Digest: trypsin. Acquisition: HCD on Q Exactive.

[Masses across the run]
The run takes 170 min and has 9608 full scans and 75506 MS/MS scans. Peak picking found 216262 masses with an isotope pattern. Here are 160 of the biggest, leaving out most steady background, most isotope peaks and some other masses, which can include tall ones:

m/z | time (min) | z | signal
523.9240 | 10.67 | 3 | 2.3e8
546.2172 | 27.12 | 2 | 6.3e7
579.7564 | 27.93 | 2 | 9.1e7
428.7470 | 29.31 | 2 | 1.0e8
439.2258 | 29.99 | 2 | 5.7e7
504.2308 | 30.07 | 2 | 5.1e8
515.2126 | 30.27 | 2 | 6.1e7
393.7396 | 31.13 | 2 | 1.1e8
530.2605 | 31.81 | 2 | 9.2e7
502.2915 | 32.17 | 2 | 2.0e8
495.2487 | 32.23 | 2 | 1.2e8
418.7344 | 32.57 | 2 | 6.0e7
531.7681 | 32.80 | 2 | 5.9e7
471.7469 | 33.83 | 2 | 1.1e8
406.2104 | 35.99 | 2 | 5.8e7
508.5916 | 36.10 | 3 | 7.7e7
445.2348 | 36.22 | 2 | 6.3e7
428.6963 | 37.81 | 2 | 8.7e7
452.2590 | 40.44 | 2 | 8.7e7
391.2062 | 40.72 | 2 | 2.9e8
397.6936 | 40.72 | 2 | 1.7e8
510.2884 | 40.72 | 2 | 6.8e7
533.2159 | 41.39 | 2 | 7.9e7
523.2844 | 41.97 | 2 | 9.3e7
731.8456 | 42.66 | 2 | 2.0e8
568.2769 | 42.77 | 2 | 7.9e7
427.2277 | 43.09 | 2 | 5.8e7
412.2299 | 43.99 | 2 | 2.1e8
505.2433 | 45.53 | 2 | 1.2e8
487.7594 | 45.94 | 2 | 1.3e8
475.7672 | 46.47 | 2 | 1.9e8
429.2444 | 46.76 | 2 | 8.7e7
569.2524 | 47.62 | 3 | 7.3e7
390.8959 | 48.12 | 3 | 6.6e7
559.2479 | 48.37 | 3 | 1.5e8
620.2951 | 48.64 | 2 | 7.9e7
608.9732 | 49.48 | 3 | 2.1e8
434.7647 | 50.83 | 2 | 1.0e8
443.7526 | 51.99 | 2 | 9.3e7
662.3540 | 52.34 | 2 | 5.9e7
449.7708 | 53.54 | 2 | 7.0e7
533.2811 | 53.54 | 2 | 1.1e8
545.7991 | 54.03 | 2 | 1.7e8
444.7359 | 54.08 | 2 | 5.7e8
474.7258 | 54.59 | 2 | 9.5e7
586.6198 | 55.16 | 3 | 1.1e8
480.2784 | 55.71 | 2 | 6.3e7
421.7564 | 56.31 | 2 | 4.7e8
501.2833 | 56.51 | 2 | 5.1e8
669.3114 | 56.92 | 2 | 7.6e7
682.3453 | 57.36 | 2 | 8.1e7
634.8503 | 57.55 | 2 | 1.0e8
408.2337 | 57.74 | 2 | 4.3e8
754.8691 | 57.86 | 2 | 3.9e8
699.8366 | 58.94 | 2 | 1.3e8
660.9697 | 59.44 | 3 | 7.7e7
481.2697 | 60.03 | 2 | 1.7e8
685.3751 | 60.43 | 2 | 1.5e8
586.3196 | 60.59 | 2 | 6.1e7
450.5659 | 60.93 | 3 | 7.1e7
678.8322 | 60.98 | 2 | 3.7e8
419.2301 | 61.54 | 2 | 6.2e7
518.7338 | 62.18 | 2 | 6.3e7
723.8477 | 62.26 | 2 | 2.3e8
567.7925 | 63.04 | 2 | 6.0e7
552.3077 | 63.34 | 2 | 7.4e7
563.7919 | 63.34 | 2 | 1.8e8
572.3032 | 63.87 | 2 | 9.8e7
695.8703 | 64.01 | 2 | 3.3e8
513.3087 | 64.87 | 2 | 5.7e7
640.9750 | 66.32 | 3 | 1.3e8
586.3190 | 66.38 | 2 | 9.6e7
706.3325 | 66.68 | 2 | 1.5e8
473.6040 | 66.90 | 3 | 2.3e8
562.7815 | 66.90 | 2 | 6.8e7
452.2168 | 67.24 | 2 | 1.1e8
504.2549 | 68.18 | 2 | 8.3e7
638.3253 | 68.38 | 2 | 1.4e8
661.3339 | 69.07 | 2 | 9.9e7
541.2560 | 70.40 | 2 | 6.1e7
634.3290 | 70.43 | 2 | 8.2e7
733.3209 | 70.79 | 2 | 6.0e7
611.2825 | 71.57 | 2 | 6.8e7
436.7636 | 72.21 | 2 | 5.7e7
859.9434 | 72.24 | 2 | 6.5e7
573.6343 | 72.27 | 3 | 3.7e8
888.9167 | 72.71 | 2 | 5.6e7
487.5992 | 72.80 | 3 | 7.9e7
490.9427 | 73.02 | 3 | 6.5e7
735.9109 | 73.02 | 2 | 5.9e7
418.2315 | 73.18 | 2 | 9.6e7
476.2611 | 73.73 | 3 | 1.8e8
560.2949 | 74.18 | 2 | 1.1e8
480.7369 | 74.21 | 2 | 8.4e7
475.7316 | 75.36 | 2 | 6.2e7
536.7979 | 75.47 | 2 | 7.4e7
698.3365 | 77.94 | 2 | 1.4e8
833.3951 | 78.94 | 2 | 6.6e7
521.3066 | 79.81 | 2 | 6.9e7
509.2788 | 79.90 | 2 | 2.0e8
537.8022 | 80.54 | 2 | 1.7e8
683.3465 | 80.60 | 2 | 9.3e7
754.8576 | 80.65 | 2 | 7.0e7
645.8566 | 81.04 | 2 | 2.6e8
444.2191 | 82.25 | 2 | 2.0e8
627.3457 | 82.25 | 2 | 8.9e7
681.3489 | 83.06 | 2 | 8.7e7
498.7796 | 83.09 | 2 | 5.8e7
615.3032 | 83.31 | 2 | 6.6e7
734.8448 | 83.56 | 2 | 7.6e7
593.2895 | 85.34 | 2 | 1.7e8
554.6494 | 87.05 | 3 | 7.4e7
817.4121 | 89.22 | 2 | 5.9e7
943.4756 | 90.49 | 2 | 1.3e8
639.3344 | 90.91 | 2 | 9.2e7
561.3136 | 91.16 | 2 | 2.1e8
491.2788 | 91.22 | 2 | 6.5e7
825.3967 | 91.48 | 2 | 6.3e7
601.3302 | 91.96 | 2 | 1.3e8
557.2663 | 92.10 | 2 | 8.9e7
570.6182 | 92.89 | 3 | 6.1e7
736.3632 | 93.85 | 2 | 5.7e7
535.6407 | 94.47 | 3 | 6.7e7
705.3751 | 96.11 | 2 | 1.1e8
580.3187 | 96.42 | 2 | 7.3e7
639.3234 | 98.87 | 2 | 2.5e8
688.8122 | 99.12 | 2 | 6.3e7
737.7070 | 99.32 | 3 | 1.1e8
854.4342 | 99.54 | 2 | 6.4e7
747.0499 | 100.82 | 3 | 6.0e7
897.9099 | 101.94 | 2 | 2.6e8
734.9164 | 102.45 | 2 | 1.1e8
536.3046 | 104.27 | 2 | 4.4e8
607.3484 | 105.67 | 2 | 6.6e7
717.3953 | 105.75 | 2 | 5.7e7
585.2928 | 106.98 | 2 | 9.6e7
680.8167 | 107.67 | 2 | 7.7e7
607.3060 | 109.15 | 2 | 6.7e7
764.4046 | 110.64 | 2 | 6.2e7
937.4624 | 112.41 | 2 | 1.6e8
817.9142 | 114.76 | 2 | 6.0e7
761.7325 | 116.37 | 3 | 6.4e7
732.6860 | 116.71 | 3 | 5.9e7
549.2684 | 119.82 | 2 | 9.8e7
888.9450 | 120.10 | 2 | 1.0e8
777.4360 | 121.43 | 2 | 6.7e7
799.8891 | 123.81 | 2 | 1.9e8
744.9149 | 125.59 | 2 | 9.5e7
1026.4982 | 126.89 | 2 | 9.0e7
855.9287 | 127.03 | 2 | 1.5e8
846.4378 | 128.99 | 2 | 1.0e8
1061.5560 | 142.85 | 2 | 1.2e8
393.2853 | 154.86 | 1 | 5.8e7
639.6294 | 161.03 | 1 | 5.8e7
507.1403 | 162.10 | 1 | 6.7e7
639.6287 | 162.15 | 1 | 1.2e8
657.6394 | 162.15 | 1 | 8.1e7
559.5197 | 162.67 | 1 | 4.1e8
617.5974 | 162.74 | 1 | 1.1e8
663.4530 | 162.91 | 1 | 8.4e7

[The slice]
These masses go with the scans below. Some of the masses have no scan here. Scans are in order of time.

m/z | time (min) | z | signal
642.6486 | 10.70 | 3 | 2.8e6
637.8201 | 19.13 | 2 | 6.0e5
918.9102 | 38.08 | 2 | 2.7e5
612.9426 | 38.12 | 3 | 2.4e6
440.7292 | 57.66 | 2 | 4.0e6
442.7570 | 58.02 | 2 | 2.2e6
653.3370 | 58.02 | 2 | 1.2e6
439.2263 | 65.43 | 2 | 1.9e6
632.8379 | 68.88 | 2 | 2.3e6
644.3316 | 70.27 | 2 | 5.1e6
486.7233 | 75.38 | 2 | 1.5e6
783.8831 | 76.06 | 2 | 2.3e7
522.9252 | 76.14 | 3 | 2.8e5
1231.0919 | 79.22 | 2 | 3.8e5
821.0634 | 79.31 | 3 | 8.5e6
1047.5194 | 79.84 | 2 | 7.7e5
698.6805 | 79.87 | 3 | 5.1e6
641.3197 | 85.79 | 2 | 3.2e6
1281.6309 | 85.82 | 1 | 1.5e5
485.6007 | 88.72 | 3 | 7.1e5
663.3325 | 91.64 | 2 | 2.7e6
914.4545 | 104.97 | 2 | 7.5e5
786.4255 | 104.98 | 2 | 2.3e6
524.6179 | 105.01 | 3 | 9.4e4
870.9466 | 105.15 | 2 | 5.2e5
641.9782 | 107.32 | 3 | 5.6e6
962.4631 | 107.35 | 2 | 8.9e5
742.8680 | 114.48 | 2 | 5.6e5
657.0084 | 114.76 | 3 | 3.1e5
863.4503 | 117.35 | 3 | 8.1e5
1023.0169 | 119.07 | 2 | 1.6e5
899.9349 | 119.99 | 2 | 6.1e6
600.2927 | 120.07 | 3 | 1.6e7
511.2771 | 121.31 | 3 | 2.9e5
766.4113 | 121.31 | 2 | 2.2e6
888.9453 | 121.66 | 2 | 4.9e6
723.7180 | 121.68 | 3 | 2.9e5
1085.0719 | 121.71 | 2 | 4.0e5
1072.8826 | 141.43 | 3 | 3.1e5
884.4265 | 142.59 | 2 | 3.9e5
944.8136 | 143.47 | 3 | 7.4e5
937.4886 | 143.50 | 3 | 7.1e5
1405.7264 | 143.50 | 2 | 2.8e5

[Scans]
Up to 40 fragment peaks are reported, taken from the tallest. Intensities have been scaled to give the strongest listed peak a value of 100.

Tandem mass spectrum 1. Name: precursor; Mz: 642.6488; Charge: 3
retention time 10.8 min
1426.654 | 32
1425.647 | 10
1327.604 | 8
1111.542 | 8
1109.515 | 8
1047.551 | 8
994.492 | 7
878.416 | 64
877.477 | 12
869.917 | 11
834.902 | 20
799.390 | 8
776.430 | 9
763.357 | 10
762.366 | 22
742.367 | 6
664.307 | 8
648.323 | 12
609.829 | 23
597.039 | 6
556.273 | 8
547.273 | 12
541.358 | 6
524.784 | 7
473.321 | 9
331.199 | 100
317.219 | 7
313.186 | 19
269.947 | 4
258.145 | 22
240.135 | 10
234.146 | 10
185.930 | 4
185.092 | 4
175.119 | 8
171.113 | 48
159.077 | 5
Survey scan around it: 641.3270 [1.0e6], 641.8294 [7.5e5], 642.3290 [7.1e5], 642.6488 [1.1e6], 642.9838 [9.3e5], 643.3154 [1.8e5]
Top candidate: GLSANRPPENQNTSEPSK
Conf.: 0.99
Fragment annotation:
y2	234.146
y3	331.199
y5	547.273
y6	648.323
y7	762.366
y12	1327.604
y12++	664.307
y13++	742.367
y14++	799.390
y15++	834.902
y16++	878.416
b2	171.113
b3	258.145
y3-H2O	313.186
y16-NH3++	869.917
b3-H2O	240.135
internal SA	159.077
internal PS	185.092

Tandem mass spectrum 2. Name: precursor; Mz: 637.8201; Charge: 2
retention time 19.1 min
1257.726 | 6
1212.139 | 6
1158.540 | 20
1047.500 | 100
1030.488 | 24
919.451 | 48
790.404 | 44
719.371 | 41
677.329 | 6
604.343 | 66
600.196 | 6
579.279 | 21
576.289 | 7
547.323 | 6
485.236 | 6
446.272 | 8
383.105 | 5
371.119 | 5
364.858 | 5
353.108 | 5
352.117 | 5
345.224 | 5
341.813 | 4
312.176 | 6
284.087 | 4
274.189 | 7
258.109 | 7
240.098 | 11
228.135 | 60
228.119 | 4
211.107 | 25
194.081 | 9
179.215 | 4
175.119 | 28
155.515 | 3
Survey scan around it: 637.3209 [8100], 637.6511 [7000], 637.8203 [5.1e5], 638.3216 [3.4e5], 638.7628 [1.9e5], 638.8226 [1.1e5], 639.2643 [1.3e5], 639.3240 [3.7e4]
Top candidate: VQQEADGTTAVR
Conf.: 0.99
Fragment annotation:
y1	175.119
y2	274.189
y3	345.224
y4	446.272
y5	547.323
y6	604.343
y7	719.371
y8	790.404
y9	919.451
y10	1047.500
b2	228.135
b4	485.236
y10-NH3	1030.488
y11-NH3	1158.540
y11-H2O++	579.279
b2-NH3	211.107
internal QE-H2O	240.098
internal QE	258.109

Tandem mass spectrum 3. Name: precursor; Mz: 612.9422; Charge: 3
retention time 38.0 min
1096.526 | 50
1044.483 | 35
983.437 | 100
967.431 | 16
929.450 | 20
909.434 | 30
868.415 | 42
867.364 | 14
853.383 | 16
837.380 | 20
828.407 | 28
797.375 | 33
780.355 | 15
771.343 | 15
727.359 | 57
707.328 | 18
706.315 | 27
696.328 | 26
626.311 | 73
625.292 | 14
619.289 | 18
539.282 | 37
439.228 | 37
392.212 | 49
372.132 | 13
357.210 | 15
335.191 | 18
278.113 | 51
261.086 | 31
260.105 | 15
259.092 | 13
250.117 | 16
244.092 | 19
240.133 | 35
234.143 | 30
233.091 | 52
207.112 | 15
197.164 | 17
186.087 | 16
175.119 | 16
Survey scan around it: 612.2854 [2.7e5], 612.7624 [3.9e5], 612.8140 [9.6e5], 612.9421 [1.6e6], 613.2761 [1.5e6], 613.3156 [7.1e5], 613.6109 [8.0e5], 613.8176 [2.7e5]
Top candidate: YNEEEKDTTTSFGTSK
Conf.: 0.99
Fragment annotation:
y2	234.143
y3	335.191
y4	392.212
y5	539.282
y6	626.311
y7	727.359
y8	828.407
y9	929.450
y10	1044.483
y14++	780.355
y15++	837.380
b2	278.113
y14-H2O++	771.343
b2-H2O	260.105
b2-NH3	261.086
a2	250.117
internal NE	244.092
internal EE	259.092

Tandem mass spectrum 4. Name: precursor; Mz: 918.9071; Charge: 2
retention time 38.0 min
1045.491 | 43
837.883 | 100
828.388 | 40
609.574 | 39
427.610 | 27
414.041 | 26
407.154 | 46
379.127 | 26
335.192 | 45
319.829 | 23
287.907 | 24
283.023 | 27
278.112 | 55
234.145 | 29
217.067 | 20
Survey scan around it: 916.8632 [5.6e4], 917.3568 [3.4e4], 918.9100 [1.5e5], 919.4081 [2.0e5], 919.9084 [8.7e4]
Same neutral mass as scan 3, at another charge and at about the same time. Recurring here: scan 3's b2, y2 and y3.
Top candidate: YNEEEKDTTTSFGTSK
Conf.: 0.90
Fragment annotation:
y2	234.145
y3	335.192
b2	278.112
b3	407.154
y15-H2O++	828.388

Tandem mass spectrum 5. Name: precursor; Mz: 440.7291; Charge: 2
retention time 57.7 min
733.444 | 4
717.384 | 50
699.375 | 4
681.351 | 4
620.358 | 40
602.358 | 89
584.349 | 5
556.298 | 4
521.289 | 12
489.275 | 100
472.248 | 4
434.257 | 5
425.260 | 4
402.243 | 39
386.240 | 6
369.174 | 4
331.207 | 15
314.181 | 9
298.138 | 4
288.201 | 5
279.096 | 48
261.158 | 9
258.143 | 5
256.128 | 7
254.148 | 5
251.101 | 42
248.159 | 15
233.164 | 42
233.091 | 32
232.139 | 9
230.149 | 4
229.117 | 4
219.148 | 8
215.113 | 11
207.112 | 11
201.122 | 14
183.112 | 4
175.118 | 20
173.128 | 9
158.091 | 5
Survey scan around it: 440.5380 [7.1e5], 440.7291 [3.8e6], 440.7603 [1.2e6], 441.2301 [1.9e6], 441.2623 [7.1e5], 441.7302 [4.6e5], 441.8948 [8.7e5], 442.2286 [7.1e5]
Top candidate: YDLSAVGR
Conf.: 0.99
Fragment annotation:
y1	175.118
y2	232.139
y3	331.207
y4	402.243
y5	489.275
y6	602.358
y7	717.384
b2	279.096
y1-NH3	158.091
y2-NH3	215.113
y3-NH3	314.181
y5-NH3	472.248
y6-H2O	584.349
y7-H2O	699.375
a2	251.101
internal LS-CO	173.128
internal LS-H2O	183.112
internal LS	201.122
internal DL	229.117
internal SAV	258.143

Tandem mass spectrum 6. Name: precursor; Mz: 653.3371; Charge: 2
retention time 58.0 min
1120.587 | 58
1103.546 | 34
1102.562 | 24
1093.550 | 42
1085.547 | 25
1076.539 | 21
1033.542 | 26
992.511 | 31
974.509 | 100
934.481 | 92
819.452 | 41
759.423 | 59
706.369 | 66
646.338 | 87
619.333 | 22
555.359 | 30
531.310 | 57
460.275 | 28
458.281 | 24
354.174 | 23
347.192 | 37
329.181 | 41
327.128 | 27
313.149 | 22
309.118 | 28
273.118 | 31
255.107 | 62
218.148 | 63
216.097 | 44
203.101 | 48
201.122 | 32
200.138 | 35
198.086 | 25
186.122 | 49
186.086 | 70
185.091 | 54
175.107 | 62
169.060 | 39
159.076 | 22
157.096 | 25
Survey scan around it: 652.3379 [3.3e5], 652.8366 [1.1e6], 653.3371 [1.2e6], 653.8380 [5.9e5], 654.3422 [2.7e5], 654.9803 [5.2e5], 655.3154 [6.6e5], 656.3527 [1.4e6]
Top candidate: GQSVDISSLQGSK
Conf.: 0.99
Fragment annotation:
y6	619.333
y7	706.369
y8	819.452
y9	934.481
y10	1033.542
y11	1120.587
b2	186.086
b3	273.118
y11-H2O	1102.562
y11-NH3	1103.546
b2-NH3	169.060
b3-H2O	255.107
b4-H2O	354.174
internal SLQ	329.181

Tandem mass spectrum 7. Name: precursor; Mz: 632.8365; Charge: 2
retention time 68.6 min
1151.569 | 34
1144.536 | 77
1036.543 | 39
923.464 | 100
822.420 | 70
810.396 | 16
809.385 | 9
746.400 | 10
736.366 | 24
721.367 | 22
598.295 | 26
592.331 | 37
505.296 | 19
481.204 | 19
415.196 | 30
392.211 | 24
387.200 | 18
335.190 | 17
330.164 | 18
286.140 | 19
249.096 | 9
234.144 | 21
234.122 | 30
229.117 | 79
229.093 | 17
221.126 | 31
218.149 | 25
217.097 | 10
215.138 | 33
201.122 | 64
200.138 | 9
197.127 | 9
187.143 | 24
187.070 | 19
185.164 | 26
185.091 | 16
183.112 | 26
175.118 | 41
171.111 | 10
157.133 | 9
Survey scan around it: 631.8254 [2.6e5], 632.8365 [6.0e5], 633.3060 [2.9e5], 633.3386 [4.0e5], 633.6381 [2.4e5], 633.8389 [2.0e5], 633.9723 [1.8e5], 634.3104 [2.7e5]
Top candidate: IDITTESLGTSK
Conf.: 0.99
Fragment annotation:
y2	234.144
y3	335.190
y4	392.211
y5	505.296
y6	592.331
y7	721.367
y8	822.420
y9	923.464
y10	1036.543
y11	1151.569
b2	229.117
a2	201.122
internal LG	171.111
internal IT-CO	187.143
internal IT-H2O	197.127
internal IT	215.138
internal DIT	330.164

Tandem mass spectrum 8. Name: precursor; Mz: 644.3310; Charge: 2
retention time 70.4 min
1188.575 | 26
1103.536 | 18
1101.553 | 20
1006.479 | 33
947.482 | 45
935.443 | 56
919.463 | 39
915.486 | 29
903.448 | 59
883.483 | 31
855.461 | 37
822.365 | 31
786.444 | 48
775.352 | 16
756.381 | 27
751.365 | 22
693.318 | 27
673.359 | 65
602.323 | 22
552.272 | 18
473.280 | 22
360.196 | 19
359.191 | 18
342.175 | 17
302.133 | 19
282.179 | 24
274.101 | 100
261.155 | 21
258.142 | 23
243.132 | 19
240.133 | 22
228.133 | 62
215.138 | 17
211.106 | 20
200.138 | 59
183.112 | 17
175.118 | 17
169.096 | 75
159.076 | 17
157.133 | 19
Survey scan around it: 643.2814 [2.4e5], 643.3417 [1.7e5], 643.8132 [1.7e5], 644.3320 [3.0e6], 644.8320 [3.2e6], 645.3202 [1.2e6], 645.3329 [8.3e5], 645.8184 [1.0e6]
Top candidate: VSDAEIAELGQR
Conf.: 0.99
Fragment annotation:
y1	175.118
y3	360.196
y4	473.280
y5	602.323
y6	673.359
y7	786.444
y8	915.486
y10	1101.553
y11	1188.575
b3	302.133
b2-H2O	169.096
internal SDA	274.101

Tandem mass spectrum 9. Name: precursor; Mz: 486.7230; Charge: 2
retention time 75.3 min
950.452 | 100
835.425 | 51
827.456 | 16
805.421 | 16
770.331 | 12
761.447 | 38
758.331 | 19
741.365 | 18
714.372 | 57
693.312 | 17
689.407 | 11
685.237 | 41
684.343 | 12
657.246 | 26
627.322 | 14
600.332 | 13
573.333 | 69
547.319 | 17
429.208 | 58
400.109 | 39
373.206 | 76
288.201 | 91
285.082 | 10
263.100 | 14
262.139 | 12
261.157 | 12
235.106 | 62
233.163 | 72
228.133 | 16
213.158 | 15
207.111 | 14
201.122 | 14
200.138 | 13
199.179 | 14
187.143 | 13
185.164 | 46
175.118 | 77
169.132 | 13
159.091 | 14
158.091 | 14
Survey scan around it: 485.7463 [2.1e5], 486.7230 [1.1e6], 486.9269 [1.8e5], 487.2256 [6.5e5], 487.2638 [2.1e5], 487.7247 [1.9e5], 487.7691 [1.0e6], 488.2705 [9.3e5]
Top candidate: DFDGVELR with a sodium ion in place of a proton (+21.982 Da); the site is not settled
Conf.: 0.90
Fragment annotation:
y1	175.118
y2	288.201
y5	573.333
y7	835.425
b2	285.082
b3	400.109
b6	685.237
y1-NH3	158.091
a6	657.246

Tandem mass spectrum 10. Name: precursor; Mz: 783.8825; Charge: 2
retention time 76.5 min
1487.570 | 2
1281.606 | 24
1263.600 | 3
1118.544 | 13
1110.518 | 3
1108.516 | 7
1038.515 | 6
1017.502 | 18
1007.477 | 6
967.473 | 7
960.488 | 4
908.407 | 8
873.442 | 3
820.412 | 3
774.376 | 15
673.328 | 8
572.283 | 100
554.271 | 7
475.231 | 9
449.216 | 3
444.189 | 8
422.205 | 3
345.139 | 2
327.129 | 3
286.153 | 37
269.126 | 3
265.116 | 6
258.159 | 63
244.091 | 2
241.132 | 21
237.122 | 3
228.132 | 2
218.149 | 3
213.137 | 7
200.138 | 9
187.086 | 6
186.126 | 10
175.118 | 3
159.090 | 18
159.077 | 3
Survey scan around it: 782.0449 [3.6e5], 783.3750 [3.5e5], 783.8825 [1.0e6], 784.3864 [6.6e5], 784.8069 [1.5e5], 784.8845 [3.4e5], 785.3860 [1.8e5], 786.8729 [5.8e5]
Top candidate: DAGTLTVSDNGIGMSK at M+1
Conf.: 0.90
Fragment annotation:
y4	422.205
y9	908.407
y10	1007.477
y11	1108.516
b3	244.091
b4	345.139
b4-H2O	327.129
a2	159.077
parent-H2O++	774.376

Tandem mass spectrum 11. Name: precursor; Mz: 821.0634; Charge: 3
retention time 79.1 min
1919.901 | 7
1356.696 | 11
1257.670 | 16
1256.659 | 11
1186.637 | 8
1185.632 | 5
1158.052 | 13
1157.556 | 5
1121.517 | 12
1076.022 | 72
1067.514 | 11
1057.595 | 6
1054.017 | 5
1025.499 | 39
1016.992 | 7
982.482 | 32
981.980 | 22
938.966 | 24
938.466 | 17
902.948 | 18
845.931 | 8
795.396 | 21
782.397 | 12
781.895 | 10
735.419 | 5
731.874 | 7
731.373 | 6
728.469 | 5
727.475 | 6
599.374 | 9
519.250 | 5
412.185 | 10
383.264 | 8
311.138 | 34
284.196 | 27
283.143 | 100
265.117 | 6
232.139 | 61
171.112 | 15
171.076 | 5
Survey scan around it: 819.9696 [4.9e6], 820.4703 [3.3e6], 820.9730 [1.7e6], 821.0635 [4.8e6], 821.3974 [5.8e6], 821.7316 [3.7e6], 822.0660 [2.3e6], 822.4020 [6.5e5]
Top candidate: FYTSSANQTALRPNDLYATDGR
Conf.: 0.99
Fragment annotation:
y2	232.139
y5	519.250
y7	795.396
y10	1121.517
y13++	731.373
y14++	781.895
y15++	845.931
y16++	902.948
y17++	938.466
y18++	981.980
y19++	1025.499
y20++	1076.022
y21++	1157.556
b2	311.138
b3	412.185
y19-NH3++	1016.992
y20-NH3++	1067.514
a2	283.143
internal YT	265.117
y13++ isotope	731.874
y14++ isotope	782.397
y17++ isotope	938.966
y18++ isotope	982.482
y21++ isotope	1158.052

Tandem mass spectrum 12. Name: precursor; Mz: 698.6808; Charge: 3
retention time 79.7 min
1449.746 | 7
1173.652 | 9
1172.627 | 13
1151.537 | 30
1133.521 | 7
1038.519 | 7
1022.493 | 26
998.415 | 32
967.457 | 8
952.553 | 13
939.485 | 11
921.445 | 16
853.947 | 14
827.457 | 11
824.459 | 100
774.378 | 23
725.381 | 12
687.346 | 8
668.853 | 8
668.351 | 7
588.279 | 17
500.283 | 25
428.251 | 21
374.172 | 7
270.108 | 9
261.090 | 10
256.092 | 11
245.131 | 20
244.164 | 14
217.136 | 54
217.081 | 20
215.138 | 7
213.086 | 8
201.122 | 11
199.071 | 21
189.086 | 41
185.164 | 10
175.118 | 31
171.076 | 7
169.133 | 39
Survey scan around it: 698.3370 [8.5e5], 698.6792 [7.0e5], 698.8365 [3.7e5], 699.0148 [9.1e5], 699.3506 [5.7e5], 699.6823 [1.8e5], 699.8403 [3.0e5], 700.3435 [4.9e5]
Top candidate: DTGNGSLNYGYKPGGIPIDR
Conf.: 0.90
Fragment annotation:
y1	175.118
y4	500.283
y8	824.459
y9	952.553
y11	1172.627
y12++	668.351
y13	1449.746
y13++	725.381
y16++	853.947
y18++	939.485
b2	217.081
b2-H2O	199.071
b3-H2O	256.092
a2	189.086
internal SL	201.122
y12++ isotope	668.853

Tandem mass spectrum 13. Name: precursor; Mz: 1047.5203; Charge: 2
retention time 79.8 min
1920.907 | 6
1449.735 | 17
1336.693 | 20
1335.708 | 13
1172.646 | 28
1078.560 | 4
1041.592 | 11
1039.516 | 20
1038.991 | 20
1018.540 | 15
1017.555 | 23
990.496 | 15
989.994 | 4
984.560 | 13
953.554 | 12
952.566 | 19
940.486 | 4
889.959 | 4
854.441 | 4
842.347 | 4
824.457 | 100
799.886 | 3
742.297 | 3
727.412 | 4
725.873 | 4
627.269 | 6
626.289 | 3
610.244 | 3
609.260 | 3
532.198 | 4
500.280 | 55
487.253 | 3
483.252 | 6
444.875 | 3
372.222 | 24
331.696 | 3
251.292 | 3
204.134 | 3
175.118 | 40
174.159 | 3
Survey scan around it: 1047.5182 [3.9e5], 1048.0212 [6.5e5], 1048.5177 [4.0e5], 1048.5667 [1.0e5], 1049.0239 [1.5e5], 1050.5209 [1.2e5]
Same neutral mass as scan 12, at another charge and at about the same time. Recurring here: scan 12's y1, y4, y8, y9, y11 and y13.
Top candidate: DTGNGSLNYGYKPGGIPIDR
Conf.: 0.99
Fragment annotation:
y1	175.118
y4	500.280
y7	727.412
y8	824.457
y9	952.566
y11	1172.646
y12	1335.708
y13	1449.735
y19++	989.994
b6	532.198
y4-NH3	483.252
b7-H2O	627.269
b8-NH3	742.297
parent-NH3++	1038.991

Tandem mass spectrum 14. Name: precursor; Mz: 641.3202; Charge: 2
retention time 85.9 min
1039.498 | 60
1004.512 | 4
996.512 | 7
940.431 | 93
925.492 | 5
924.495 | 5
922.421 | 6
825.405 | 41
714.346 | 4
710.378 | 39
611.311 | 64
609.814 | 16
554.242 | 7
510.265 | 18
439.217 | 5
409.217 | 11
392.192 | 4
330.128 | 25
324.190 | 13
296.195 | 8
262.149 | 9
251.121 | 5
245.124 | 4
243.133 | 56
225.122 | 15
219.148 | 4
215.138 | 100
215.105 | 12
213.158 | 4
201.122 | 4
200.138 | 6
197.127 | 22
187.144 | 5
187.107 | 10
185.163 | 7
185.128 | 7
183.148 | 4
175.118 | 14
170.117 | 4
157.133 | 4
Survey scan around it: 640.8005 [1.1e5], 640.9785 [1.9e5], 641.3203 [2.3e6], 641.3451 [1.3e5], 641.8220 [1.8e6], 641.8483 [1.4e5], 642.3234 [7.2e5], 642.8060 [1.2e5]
Top candidate: ELVDDVTTFSR
Conf.: 0.99
Fragment annotation:
y1	175.118
y2	262.149
y3	409.217
y4	510.265
y5	611.311
y6	710.378
y7	825.405
y8	940.431
y9	1039.498
b2	243.133
y2-NH3	245.124
y3-NH3	392.192
y8-H2O	922.421
b2-H2O	225.122
b3-H2O	324.190
b4-H2O	439.217
b5-H2O	554.242
a2	215.138
internal LV-CO	185.163
internal VT	201.122
internal LV	213.158
internal VDD	330.128

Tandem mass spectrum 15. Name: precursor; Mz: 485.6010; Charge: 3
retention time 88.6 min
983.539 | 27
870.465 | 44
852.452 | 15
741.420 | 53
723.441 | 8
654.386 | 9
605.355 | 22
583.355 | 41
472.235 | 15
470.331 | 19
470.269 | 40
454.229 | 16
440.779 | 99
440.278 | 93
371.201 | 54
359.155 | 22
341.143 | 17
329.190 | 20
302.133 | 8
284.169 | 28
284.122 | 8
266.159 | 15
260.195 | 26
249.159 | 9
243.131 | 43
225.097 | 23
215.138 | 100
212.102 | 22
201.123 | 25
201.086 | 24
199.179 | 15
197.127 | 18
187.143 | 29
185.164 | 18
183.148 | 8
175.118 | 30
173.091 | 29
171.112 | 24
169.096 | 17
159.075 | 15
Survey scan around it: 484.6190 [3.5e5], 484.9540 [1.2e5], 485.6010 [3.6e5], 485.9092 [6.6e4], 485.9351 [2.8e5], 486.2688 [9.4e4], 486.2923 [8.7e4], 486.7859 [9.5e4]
Top candidate: LGTAEIESALVSHK
Conf.: 0.99
Fragment annotation:
y2	284.169
y3	371.201
y4	470.269
y5	583.355
y6	654.386
y7	741.420
y8	870.465
y9	983.539
b2	171.112
b5	472.235
y2-H2O	266.159
y8-H2O	852.452
b5-H2O	454.229
internal TAE-H2O	284.122
internal TAE	302.133
internal GTAE	359.155

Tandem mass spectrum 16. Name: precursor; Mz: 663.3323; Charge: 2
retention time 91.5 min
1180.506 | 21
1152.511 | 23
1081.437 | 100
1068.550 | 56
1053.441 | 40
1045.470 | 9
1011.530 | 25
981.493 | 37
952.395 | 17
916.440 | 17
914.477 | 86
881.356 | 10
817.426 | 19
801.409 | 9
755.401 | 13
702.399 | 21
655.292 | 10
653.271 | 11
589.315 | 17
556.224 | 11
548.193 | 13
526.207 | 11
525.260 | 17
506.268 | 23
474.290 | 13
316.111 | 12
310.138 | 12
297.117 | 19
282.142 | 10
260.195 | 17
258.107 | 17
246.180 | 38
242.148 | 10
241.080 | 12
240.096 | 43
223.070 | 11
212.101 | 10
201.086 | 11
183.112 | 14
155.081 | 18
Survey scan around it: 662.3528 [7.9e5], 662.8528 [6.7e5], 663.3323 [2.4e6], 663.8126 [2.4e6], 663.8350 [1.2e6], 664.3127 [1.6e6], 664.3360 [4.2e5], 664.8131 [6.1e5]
Top candidate: EQGPPDIDDVLK
Conf.: 0.99
Fragment annotation:
y2	260.195
y4	474.290
y5	589.315
y6	702.399
y7	817.426
y8	914.477
y9	1011.530
y9++	506.268
y10	1068.550
b2	258.107
b2-H2O	240.096
b2-NH3	241.080
b3-H2O	297.117
internal GP	155.081
internal PPD	310.138
internal PDIDD	556.224
internal PPDIDD	653.271
internal PDIDDV	655.292

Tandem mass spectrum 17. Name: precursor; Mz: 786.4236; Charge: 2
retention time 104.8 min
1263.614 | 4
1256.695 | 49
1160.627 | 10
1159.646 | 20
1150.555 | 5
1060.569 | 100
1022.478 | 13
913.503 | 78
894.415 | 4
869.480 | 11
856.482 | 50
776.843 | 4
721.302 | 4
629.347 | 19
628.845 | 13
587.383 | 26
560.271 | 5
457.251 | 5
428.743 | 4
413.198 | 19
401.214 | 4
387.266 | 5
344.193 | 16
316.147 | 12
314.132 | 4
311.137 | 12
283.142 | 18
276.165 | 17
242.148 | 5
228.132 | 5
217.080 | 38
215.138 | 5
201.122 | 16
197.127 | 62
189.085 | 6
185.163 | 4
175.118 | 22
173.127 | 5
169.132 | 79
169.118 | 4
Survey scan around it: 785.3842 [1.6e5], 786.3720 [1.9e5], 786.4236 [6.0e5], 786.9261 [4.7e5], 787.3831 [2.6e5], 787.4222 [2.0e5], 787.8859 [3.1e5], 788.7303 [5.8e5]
Top candidate: TDVPVFGPGDTVIVR
Conf.: 0.99
Fragment annotation:
y1	175.118
y3	387.266
y5	587.383
y8	856.482
y8++	428.743
y9	913.503
y9++	457.251
y10	1060.569
y11	1159.646
y12	1256.695
y12++	628.845
b2	217.080
b3	316.147
b4	413.198
a2	189.085
internal VP-CO	169.132
internal TV-CO	173.127
internal VP	197.127
internal TV	201.122
internal PVF	344.193
internal PVFG	401.214
y12++ isotope	629.347

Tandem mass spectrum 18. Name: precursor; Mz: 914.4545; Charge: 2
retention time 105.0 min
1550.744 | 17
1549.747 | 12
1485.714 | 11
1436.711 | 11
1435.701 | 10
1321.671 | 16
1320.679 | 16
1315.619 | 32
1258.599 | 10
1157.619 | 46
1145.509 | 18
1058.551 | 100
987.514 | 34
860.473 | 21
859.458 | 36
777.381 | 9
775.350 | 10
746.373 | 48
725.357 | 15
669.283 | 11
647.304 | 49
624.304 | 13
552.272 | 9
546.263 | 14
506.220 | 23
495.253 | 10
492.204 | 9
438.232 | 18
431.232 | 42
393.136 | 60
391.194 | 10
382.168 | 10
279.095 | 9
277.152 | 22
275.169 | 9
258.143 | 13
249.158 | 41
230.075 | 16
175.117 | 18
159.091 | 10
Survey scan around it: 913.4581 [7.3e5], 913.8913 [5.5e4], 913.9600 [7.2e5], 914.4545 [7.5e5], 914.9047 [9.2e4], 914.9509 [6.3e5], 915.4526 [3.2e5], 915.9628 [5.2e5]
Top candidate: TGPSGLGIEQYTWYQK
Conf.: 0.90
Fragment annotation:
y2	275.169
y3	438.232
y4	624.304
y5	725.357
y8	1145.509
y9	1258.599
y10	1315.619
y12	1485.714
y2-NH3	258.143
b5-H2O	382.168
b6-H2O	495.253
b7-H2O	552.272
imm. W	159.091

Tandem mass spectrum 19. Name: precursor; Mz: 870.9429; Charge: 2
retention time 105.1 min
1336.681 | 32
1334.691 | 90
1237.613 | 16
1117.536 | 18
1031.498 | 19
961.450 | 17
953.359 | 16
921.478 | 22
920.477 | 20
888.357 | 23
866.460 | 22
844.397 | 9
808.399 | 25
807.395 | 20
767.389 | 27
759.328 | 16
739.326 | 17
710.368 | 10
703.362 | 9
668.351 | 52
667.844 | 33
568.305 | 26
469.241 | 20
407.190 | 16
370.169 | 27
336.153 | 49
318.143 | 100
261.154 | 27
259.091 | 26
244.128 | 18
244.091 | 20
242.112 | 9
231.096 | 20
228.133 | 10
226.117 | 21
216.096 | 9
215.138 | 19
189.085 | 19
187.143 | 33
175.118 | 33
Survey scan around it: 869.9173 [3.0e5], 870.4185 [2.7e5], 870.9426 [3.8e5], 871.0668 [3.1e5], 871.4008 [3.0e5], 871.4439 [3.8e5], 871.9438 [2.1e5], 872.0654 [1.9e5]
Top candidate: TSFAPGSQVVTEYLNK
Conf.: 0.90
Fragment annotation:
y2	261.154
y6	767.389
y7	866.460
y12	1334.691
y12++	667.844
y13++	703.362
b2	189.085
b3	336.153
b4	407.190
y2-NH3	244.128
b3-H2O	318.143
b8-NH3	759.328
internal SQ	216.096
internal APG	226.117
internal QV	228.133
internal TE	231.096
internal PGS	242.112
internal PGSQ	370.169
internal PGSQVV	568.305
y12++ isotope	668.351

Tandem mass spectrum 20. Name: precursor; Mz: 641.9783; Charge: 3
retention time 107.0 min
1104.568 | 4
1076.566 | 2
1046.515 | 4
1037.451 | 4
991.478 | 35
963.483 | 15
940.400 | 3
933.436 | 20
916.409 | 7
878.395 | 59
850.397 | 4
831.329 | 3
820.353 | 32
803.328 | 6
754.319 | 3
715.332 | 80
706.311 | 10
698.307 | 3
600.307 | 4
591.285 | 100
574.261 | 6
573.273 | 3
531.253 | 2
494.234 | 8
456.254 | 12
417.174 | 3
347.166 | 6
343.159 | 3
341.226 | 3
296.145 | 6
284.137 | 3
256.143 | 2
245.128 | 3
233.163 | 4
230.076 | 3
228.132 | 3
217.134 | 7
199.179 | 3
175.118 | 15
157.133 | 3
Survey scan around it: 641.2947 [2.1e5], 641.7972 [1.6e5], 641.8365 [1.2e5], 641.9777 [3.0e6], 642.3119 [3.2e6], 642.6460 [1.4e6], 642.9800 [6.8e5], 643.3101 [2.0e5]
Top candidate: RALDSGDYLLNDPFGDR
Conf.: 0.99
Fragment annotation:
y1	175.118
y3	347.166
y4	494.234
y5	591.285
y5++	296.145
y6	706.311
y7	820.353
y8	933.436
y9	1046.515
b3	341.226
b4	456.254
b6	600.307
b7	715.332
b8	878.395
b9	991.478
b10	1104.568
y5-H2O	573.273
y5-NH3	574.261
y7-NH3	803.328
y8-NH3	916.409
b7-NH3	698.307
a8	850.397
a9	963.483
a10	1076.566
internal PF-CO	217.134
internal LN	228.132
internal ND	230.076
internal PF	245.128
internal LND	343.159
internal DPFG	417.174

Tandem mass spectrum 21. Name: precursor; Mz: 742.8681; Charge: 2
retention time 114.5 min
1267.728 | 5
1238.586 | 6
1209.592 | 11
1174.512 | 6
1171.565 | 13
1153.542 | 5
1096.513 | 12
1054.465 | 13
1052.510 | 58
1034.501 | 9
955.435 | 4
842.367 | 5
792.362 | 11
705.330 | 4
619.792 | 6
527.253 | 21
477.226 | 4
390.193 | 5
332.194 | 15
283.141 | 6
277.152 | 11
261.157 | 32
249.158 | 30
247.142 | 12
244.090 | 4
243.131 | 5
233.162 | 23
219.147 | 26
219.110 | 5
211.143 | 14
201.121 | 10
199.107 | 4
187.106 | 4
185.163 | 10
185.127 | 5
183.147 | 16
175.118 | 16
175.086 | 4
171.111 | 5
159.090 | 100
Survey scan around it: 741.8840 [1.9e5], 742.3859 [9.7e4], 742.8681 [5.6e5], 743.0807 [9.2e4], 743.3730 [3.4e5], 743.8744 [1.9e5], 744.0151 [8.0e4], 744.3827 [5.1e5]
Top candidate: LFAVSFDDLSNEK
Conf.: 0.95
Fragment annotation:
y3	390.193
y4	477.226
y6	705.330
y9	1054.465
y10	1153.542
b2	261.157
b3	332.194
b11	1209.592
a2	233.162

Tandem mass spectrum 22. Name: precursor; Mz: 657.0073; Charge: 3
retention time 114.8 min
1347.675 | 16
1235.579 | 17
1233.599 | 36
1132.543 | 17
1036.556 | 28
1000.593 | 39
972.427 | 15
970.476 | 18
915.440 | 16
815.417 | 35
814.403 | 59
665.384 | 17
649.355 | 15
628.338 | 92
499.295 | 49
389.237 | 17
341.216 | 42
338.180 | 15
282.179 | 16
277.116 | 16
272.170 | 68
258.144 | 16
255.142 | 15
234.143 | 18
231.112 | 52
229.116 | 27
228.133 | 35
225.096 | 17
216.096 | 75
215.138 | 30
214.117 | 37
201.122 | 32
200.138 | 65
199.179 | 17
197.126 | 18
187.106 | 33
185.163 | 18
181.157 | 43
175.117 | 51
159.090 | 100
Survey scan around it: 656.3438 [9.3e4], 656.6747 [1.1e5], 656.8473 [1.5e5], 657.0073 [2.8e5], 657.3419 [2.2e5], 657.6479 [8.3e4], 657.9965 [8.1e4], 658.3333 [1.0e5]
Top candidate: VNAISHITGGGFWENIPR at M+1
Conf.: 0.90
Fragment annotation:
y1	175.117
y2	272.170
y4	499.295
y5	628.338
y10	1132.543
y11	1233.599
b2	214.117
y2-NH3	255.142
internal TGG	216.096
internal ISH	338.180
imm. W	159.090

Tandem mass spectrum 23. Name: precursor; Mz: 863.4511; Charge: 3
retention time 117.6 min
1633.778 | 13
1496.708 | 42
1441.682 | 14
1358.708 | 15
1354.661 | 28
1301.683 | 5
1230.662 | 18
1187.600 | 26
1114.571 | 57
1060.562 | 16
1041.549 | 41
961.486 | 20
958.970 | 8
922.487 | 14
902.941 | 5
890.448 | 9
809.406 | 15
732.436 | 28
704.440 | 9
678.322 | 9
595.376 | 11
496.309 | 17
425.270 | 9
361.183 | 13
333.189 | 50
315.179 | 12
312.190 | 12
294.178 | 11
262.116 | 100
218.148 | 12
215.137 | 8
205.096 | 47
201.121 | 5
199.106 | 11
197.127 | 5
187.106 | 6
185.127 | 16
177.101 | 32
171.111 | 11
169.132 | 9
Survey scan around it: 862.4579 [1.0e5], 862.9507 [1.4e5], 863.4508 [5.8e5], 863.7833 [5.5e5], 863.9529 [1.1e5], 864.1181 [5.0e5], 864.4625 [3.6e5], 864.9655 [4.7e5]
Top candidate: GFGVPTLIAVHPENDPQGEGLEIAK
Conf.: 0.90
Fragment annotation:
y2	218.148
y10	1041.549
y14	1496.708
y15	1633.778
y21++	1114.571
b2	205.096
b3	262.116
b4	361.183
y2-NH3	201.121
a2	177.101
a4	333.189
internal VP-CO	169.132
internal AV	171.111
internal VP	197.127
internal PT	199.106
internal TL	215.137
internal PTL-H2O	294.178
internal PTL	312.190
internal PTLI	425.270
internal PTLIA	496.309
internal PTLIAV	595.376
Probable co-eluting peptide: LAVSPDGYLFITSGER [z=2] - b2 185.127, y7 809.406, y8 922.487, y12 1354.661, y13 1441.682

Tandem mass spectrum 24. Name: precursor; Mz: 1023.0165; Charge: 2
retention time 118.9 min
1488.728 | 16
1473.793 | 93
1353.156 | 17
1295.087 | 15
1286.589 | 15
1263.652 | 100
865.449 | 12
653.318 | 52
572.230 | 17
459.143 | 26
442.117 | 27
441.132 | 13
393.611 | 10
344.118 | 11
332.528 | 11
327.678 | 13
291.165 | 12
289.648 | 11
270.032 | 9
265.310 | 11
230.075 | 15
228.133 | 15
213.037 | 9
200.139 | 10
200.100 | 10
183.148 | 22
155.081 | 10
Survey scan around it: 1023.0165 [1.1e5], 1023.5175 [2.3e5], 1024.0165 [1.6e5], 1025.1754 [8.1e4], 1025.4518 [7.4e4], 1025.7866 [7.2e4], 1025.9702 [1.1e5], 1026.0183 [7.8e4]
Top candidate: DNGGDIPIPSDVLVGSQFSK
Conf.: 0.90
Fragment annotation:
y6	653.318
y12	1263.652
y14	1473.793
b2	230.075
b4	344.118
b5	459.143
b6	572.230
b5-H2O	441.132
b5-NH3	442.117

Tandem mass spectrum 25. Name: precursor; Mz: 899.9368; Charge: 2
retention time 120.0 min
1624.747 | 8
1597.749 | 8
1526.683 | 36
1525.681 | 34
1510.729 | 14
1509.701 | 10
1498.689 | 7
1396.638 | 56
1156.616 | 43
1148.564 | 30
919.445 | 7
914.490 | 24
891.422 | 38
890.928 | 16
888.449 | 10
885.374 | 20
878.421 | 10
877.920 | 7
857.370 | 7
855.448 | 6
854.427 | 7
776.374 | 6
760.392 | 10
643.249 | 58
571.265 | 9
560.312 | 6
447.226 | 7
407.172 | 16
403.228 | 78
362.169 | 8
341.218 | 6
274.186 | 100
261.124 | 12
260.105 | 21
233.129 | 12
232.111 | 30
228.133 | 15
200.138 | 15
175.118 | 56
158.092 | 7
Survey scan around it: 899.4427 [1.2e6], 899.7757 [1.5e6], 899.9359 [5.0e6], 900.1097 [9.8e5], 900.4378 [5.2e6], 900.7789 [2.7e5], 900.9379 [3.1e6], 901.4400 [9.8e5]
Top candidate: C(cam)VFVDLEPTVVDEVR, carrying a sodium ion in place of a proton (+21.982 Da) at an undetermined site
Conf.: 0.90
Fragment annotation:
y1	175.118
y2	274.186
y3	403.228
y8	914.490
y10	1156.616
b2	260.105
b3	407.172
b5	643.249
b7	885.374
b12	1396.638
b13	1525.681
b14	1624.747
y1-NH3	158.092
a2	232.111
parent-H2O++	890.928
parent-NH3++	891.422
b13 isotope	1526.683

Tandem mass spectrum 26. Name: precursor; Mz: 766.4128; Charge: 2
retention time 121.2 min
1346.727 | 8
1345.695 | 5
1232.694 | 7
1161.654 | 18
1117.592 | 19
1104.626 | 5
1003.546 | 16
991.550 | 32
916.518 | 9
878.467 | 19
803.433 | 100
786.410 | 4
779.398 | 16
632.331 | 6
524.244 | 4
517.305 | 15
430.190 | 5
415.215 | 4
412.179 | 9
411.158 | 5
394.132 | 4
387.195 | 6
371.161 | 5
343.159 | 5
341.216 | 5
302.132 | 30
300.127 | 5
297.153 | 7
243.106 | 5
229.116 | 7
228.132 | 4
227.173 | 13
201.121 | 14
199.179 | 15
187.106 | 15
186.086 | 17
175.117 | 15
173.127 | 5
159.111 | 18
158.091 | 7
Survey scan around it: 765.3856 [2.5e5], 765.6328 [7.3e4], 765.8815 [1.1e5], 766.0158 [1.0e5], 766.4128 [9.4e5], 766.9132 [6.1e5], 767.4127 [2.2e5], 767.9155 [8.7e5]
Top candidate: SVDLNSIPFAAIER
Conf.: 0.99
Fragment annotation:
y1	175.117
y7	803.433
y8	916.518
y9	1003.546
y10	1117.592
y12	1345.695
b2	187.106
b3	302.132
b4	415.215
y1-NH3	158.091
y7-NH3	786.410
a2	159.111
internal SI-CO	173.127
internal SI	201.121
internal LN	228.132
internal DL	229.116
internal DLN	343.159
internal DLNS	430.190

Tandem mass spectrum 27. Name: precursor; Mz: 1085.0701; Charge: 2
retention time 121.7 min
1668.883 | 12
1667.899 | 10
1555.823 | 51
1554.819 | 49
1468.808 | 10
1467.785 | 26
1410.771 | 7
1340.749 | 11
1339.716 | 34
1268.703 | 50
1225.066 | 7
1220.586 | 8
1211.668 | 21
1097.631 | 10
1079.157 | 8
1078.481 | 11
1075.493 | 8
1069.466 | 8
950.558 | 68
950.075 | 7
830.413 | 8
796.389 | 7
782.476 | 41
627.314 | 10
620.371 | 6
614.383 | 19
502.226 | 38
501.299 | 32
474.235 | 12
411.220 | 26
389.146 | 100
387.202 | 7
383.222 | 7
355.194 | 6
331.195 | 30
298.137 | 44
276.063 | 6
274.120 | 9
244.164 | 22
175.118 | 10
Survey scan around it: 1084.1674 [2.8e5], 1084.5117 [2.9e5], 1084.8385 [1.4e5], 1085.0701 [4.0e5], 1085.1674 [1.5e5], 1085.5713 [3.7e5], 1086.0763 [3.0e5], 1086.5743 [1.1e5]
Top candidate: IDC(cam)LISGAAGNFPAPALGISPK
Conf.: 0.99
Fragment annotation:
y2	244.164
y3	331.195
y5	501.299
y6	614.383
y8	782.476
y10	950.558
y11	1097.631
y12	1211.668
y13	1268.703
y14	1339.716
y15	1410.771
y16	1467.785
y17	1554.819
y18	1667.899
b3	389.146
b4	502.226
a4	474.235
internal C(cam)L	274.120
internal DC(cam)	276.063
internal GISP	355.194
internal C(cam)LI	387.202
y17 isotope	1555.823

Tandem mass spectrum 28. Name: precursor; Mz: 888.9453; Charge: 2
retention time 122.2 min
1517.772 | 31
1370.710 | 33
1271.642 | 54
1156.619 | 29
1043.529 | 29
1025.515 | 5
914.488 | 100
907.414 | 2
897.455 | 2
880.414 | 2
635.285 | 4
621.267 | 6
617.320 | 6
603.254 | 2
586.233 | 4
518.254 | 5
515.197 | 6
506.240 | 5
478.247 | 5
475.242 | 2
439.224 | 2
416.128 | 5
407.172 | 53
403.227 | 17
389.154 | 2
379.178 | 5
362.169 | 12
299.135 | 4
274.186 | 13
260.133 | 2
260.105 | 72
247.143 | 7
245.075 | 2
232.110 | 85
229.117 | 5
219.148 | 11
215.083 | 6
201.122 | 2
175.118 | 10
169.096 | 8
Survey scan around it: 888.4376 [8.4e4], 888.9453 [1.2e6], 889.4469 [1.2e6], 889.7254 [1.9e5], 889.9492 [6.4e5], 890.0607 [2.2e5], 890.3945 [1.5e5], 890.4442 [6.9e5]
Against scan 25, this peptide measures about 21.98 Da lighter. The peaks in common include scan 25's b2, b3, y1, y2, y3, y8 and y10. Moved by the same mass: scan 25's b5 to 621.267.
Top candidate: C(cam)VFVDLEPTVVDEVR
Conf.: 0.99
Fragment annotation:
y1	175.118
y2	274.186
y3	403.227
y4	518.254
y5	617.320
y8	914.488
y9	1043.529
y10	1156.619
y11	1271.642
y12	1370.710
y13	1517.772
b2	260.105
b3	407.172
b4	506.240
b5	621.267
y8-NH3	897.455
y9-H2O	1025.515
b5-H2O	603.254
a2	232.110
a3	379.178
a4	478.247
internal TV	201.122
internal VF-CO	219.148
internal DL	229.117
internal DE	245.075
internal VF	247.143
internal FVD	362.169

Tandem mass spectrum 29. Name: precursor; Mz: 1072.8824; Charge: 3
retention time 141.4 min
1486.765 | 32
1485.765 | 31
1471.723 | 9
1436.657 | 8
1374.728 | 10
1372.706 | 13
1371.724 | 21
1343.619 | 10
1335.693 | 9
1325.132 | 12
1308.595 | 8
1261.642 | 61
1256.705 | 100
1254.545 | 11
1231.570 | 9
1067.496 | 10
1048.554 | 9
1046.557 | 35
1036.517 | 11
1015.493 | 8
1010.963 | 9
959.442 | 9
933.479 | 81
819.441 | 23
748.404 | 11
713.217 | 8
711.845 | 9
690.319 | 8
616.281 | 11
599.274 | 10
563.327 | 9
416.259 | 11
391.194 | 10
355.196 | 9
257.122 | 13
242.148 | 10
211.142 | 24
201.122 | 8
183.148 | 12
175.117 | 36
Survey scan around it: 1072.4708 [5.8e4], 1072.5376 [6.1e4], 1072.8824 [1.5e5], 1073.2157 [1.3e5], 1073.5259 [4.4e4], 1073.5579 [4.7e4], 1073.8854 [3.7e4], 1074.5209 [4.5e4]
Top candidate: APSVFMQNGGATSLQQLNDPLINANAFAAVR at M+1
Conf.: 0.85
Fragment annotation:
y1	175.117
y4	416.259
y5	563.327
y7	748.404
y8	819.441
y9	933.479
y10	1046.557
y12	1256.705
y13	1371.724
y14	1485.765
b4	355.196
y28-H2O++	1471.723
b14-H2O	1343.619
internal PL-CO	183.148
internal SL	201.122
internal PL	211.142
internal LQ	242.148
internal QQ	257.122
internal PSVFMQ	690.319
y14 isotope	1486.765

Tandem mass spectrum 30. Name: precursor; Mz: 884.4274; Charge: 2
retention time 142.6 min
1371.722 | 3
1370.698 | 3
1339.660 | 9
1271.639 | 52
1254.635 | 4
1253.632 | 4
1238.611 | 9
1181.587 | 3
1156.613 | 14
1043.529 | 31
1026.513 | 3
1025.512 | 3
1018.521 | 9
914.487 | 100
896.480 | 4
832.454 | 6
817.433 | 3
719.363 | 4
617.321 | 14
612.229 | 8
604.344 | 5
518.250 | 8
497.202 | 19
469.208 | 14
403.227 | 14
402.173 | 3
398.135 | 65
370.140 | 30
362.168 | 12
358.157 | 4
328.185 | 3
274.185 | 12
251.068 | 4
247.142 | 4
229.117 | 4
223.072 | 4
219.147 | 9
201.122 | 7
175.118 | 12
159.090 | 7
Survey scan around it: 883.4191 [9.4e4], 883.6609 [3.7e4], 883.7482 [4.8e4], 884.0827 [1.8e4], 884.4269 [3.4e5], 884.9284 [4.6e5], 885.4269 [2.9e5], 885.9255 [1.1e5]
Relative to scan 28, this peptide measures about 9.04 Da lighter. Shared peaks include that scan's y3, y4, y5, y8, y9, y10, y11 and y12. Shifted by that mass: that scan's b2 to 251.068, b3 to 398.135, b4 to 497.202, b5 to 612.229.
Top candidate: C(triox)VFVDLEPTVVDEVR
Conf.: 0.85
Fragment annotation:
y1	175.118
y2	274.185
y3	403.227
y4	518.250
y5	617.321
y7	817.433
y8	914.487
y9	1043.529
y10	1156.613
y11	1271.639
y12	1370.698
b2	251.068
b3	398.135
b4	497.202
b5	612.229
y8-H2O	896.480
y9-H2O	1025.512
y11-H2O	1253.632
a2	223.072
a3	370.140
a4	469.208
internal TV	201.122
internal VF-CO	219.147
internal DL	229.117
internal VF	247.142
internal VDL	328.185
internal DLE	358.157
internal FVD	362.168
y9-H2O isotope	1026.513
y11-H2O isotope	1254.635

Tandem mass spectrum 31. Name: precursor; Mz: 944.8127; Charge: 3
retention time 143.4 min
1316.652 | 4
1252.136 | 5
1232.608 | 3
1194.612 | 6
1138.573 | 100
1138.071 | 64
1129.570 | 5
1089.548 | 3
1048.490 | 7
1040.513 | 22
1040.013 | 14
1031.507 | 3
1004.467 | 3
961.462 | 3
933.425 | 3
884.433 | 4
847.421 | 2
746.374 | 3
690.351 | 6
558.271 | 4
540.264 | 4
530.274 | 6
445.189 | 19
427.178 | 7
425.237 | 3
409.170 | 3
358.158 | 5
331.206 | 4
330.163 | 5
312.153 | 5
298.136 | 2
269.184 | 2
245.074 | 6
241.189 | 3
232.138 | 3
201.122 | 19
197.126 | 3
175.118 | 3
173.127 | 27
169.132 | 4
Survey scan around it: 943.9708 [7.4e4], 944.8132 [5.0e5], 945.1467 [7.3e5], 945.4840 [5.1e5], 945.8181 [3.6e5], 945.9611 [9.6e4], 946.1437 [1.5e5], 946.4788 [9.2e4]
Top candidate: SIEDLPVPVDILSAEALSNTGQTEVGR, carrying a sodium ion in place of a proton (+21.982 Da) at an undetermined site
Conf.: 0.90
Fragment annotation:
y1	175.118
y2	232.138
y3	331.206
y7	746.374
y8	847.421
y9	961.462
y10	1048.490
y12	1232.608
y20++	1040.013
y21++	1089.548
y22++	1138.071
y23++	1194.612
y24++	1252.136
y25++	1316.652
b2	201.122
b3	330.163
b4	445.189
b5	558.271
y20-NH3++	1031.507
y22-NH3++	1129.570
b3-H2O	312.153
b4-H2O	427.178
b5-H2O	540.264
a2	173.127
a5	530.274
internal PV-CO	169.132
internal PV	197.126
internal ED	245.074
internal IED	358.158
internal DLPV	425.237
y20++ isotope	1040.513
y22++ isotope	1138.573

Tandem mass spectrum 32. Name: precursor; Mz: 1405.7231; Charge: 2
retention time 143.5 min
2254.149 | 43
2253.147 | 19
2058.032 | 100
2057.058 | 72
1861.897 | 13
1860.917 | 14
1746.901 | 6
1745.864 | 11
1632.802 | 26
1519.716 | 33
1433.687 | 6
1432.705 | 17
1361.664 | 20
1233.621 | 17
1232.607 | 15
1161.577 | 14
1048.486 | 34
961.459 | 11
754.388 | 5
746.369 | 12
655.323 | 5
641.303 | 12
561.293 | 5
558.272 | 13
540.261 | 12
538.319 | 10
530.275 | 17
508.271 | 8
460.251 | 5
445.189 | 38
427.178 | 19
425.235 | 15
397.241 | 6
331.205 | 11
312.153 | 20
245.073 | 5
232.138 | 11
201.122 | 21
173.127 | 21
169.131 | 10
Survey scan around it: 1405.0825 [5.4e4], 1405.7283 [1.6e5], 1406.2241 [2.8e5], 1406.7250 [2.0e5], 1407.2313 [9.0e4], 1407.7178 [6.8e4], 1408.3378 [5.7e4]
Relative to scan 31, the neutral mass is about 21.98 Da lighter. Shared peaks include that scan's b4, b5, y2, y3, y7, y9, y10 and y12.
Top candidate: SIEDLPVPVDILSAEALSNTGQTEVGR
Conf.: 0.99
Fragment annotation:
y2	232.138
y3	331.205
y4	460.251
y5	561.293
y7	746.369
y9	961.459
y10	1048.486
y11	1161.577
y12	1232.607
y13	1361.664
y14	1432.705
y15	1519.716
y16	1632.802
y17	1745.864
y18	1860.917
y20	2057.058
y22	2253.147
b2	201.122
b4	445.189
b5	558.272
b6	655.323
b7	754.388
b3-H2O	312.153
b4-H2O	427.178
b5-H2O	540.261
a2	173.127
a5	530.275
internal ED	245.073
internal DLPV	425.235
internal PVPVD	508.271
internal PVDIL	538.319
y12 isotope	1233.621
y22 isotope	2254.149

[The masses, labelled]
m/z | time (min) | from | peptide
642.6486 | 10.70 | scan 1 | GLSANRPPENQNTSEPSK
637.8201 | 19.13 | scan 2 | VQQEADGTTAVR
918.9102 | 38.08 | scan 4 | YNEEEKDTTTSFGTSK
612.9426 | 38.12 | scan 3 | YNEEEKDTTTSFGTSK
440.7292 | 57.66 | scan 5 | YDLSAVGR
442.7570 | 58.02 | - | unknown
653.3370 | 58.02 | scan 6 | GQSVDISSLQGSK
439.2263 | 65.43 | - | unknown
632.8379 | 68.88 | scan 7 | IDITTESLGTSK
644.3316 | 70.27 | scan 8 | VSDAEIAELGQR
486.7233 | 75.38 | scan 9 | DFDGVELR plus a sodium ion in place of a proton (+21.982 Da), site not determined
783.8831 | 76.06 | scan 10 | DAGTLTVSDNGIGMSK at M+1
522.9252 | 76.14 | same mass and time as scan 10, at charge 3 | DAGTLTVSDNGIGMSK at M+1
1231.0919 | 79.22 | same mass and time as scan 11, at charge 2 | FYTSSANQTALRPNDLYATDGR
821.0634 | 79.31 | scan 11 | FYTSSANQTALRPNDLYATDGR
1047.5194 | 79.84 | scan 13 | DTGNGSLNYGYKPGGIPIDR
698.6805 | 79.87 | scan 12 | DTGNGSLNYGYKPGGIPIDR
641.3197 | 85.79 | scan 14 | ELVDDVTTFSR
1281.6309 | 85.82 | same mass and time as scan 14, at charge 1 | ELVDDVTTFSR
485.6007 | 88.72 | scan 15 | LGTAEIESALVSHK
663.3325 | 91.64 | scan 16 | EQGPPDIDDVLK
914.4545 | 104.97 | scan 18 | TGPSGLGIEQYTWYQK
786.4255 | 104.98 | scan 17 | TDVPVFGPGDTVIVR
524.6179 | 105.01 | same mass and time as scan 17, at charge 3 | TDVPVFGPGDTVIVR
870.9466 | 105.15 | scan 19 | TSFAPGSQVVTEYLNK
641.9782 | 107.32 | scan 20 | RALDSGDYLLNDPFGDR
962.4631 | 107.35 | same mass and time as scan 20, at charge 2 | RALDSGDYLLNDPFGDR
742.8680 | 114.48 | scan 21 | LFAVSFDDLSNEK
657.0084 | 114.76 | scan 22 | VNAISHITGGGFWENIPR at M+1
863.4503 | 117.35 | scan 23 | GFGVPTLIAVHPENDPQGEGLEIAK
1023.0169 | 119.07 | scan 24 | DNGGDIPIPSDVLVGSQFSK
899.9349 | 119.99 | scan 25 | C(cam)VFVDLEPTVVDEVR, carrying a sodium ion in place of a proton (+21.982 Da) at an undetermined site
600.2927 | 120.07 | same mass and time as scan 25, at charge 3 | C(cam)VFVDLEPTVVDEVR plus a sodium ion in place of a proton (+21.982 Da), site not determined
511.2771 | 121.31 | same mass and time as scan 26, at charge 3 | SVDLNSIPFAAIER
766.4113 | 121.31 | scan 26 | SVDLNSIPFAAIER
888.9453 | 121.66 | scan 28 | C(cam)VFVDLEPTVVDEVR
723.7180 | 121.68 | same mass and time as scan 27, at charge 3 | IDC(cam)LISGAAGNFPAPALGISPK
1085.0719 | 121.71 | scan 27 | IDC(cam)LISGAAGNFPAPALGISPK
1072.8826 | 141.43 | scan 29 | APSVFMQNGGATSLQQLNDPLINANAFAAVR at M+1
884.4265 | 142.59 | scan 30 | C(triox)VFVDLEPTVVDEVR
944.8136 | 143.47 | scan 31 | SIEDLPVPVDILSAEALSNTGQTEVGR and a sodium ion in place of a proton (+21.982 Da), position not fixed by the fragments
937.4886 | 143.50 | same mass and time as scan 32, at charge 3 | SIEDLPVPVDILSAEALSNTGQTEVGR
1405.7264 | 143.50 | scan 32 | SIEDLPVPVDILSAEALSNTGQTEVGR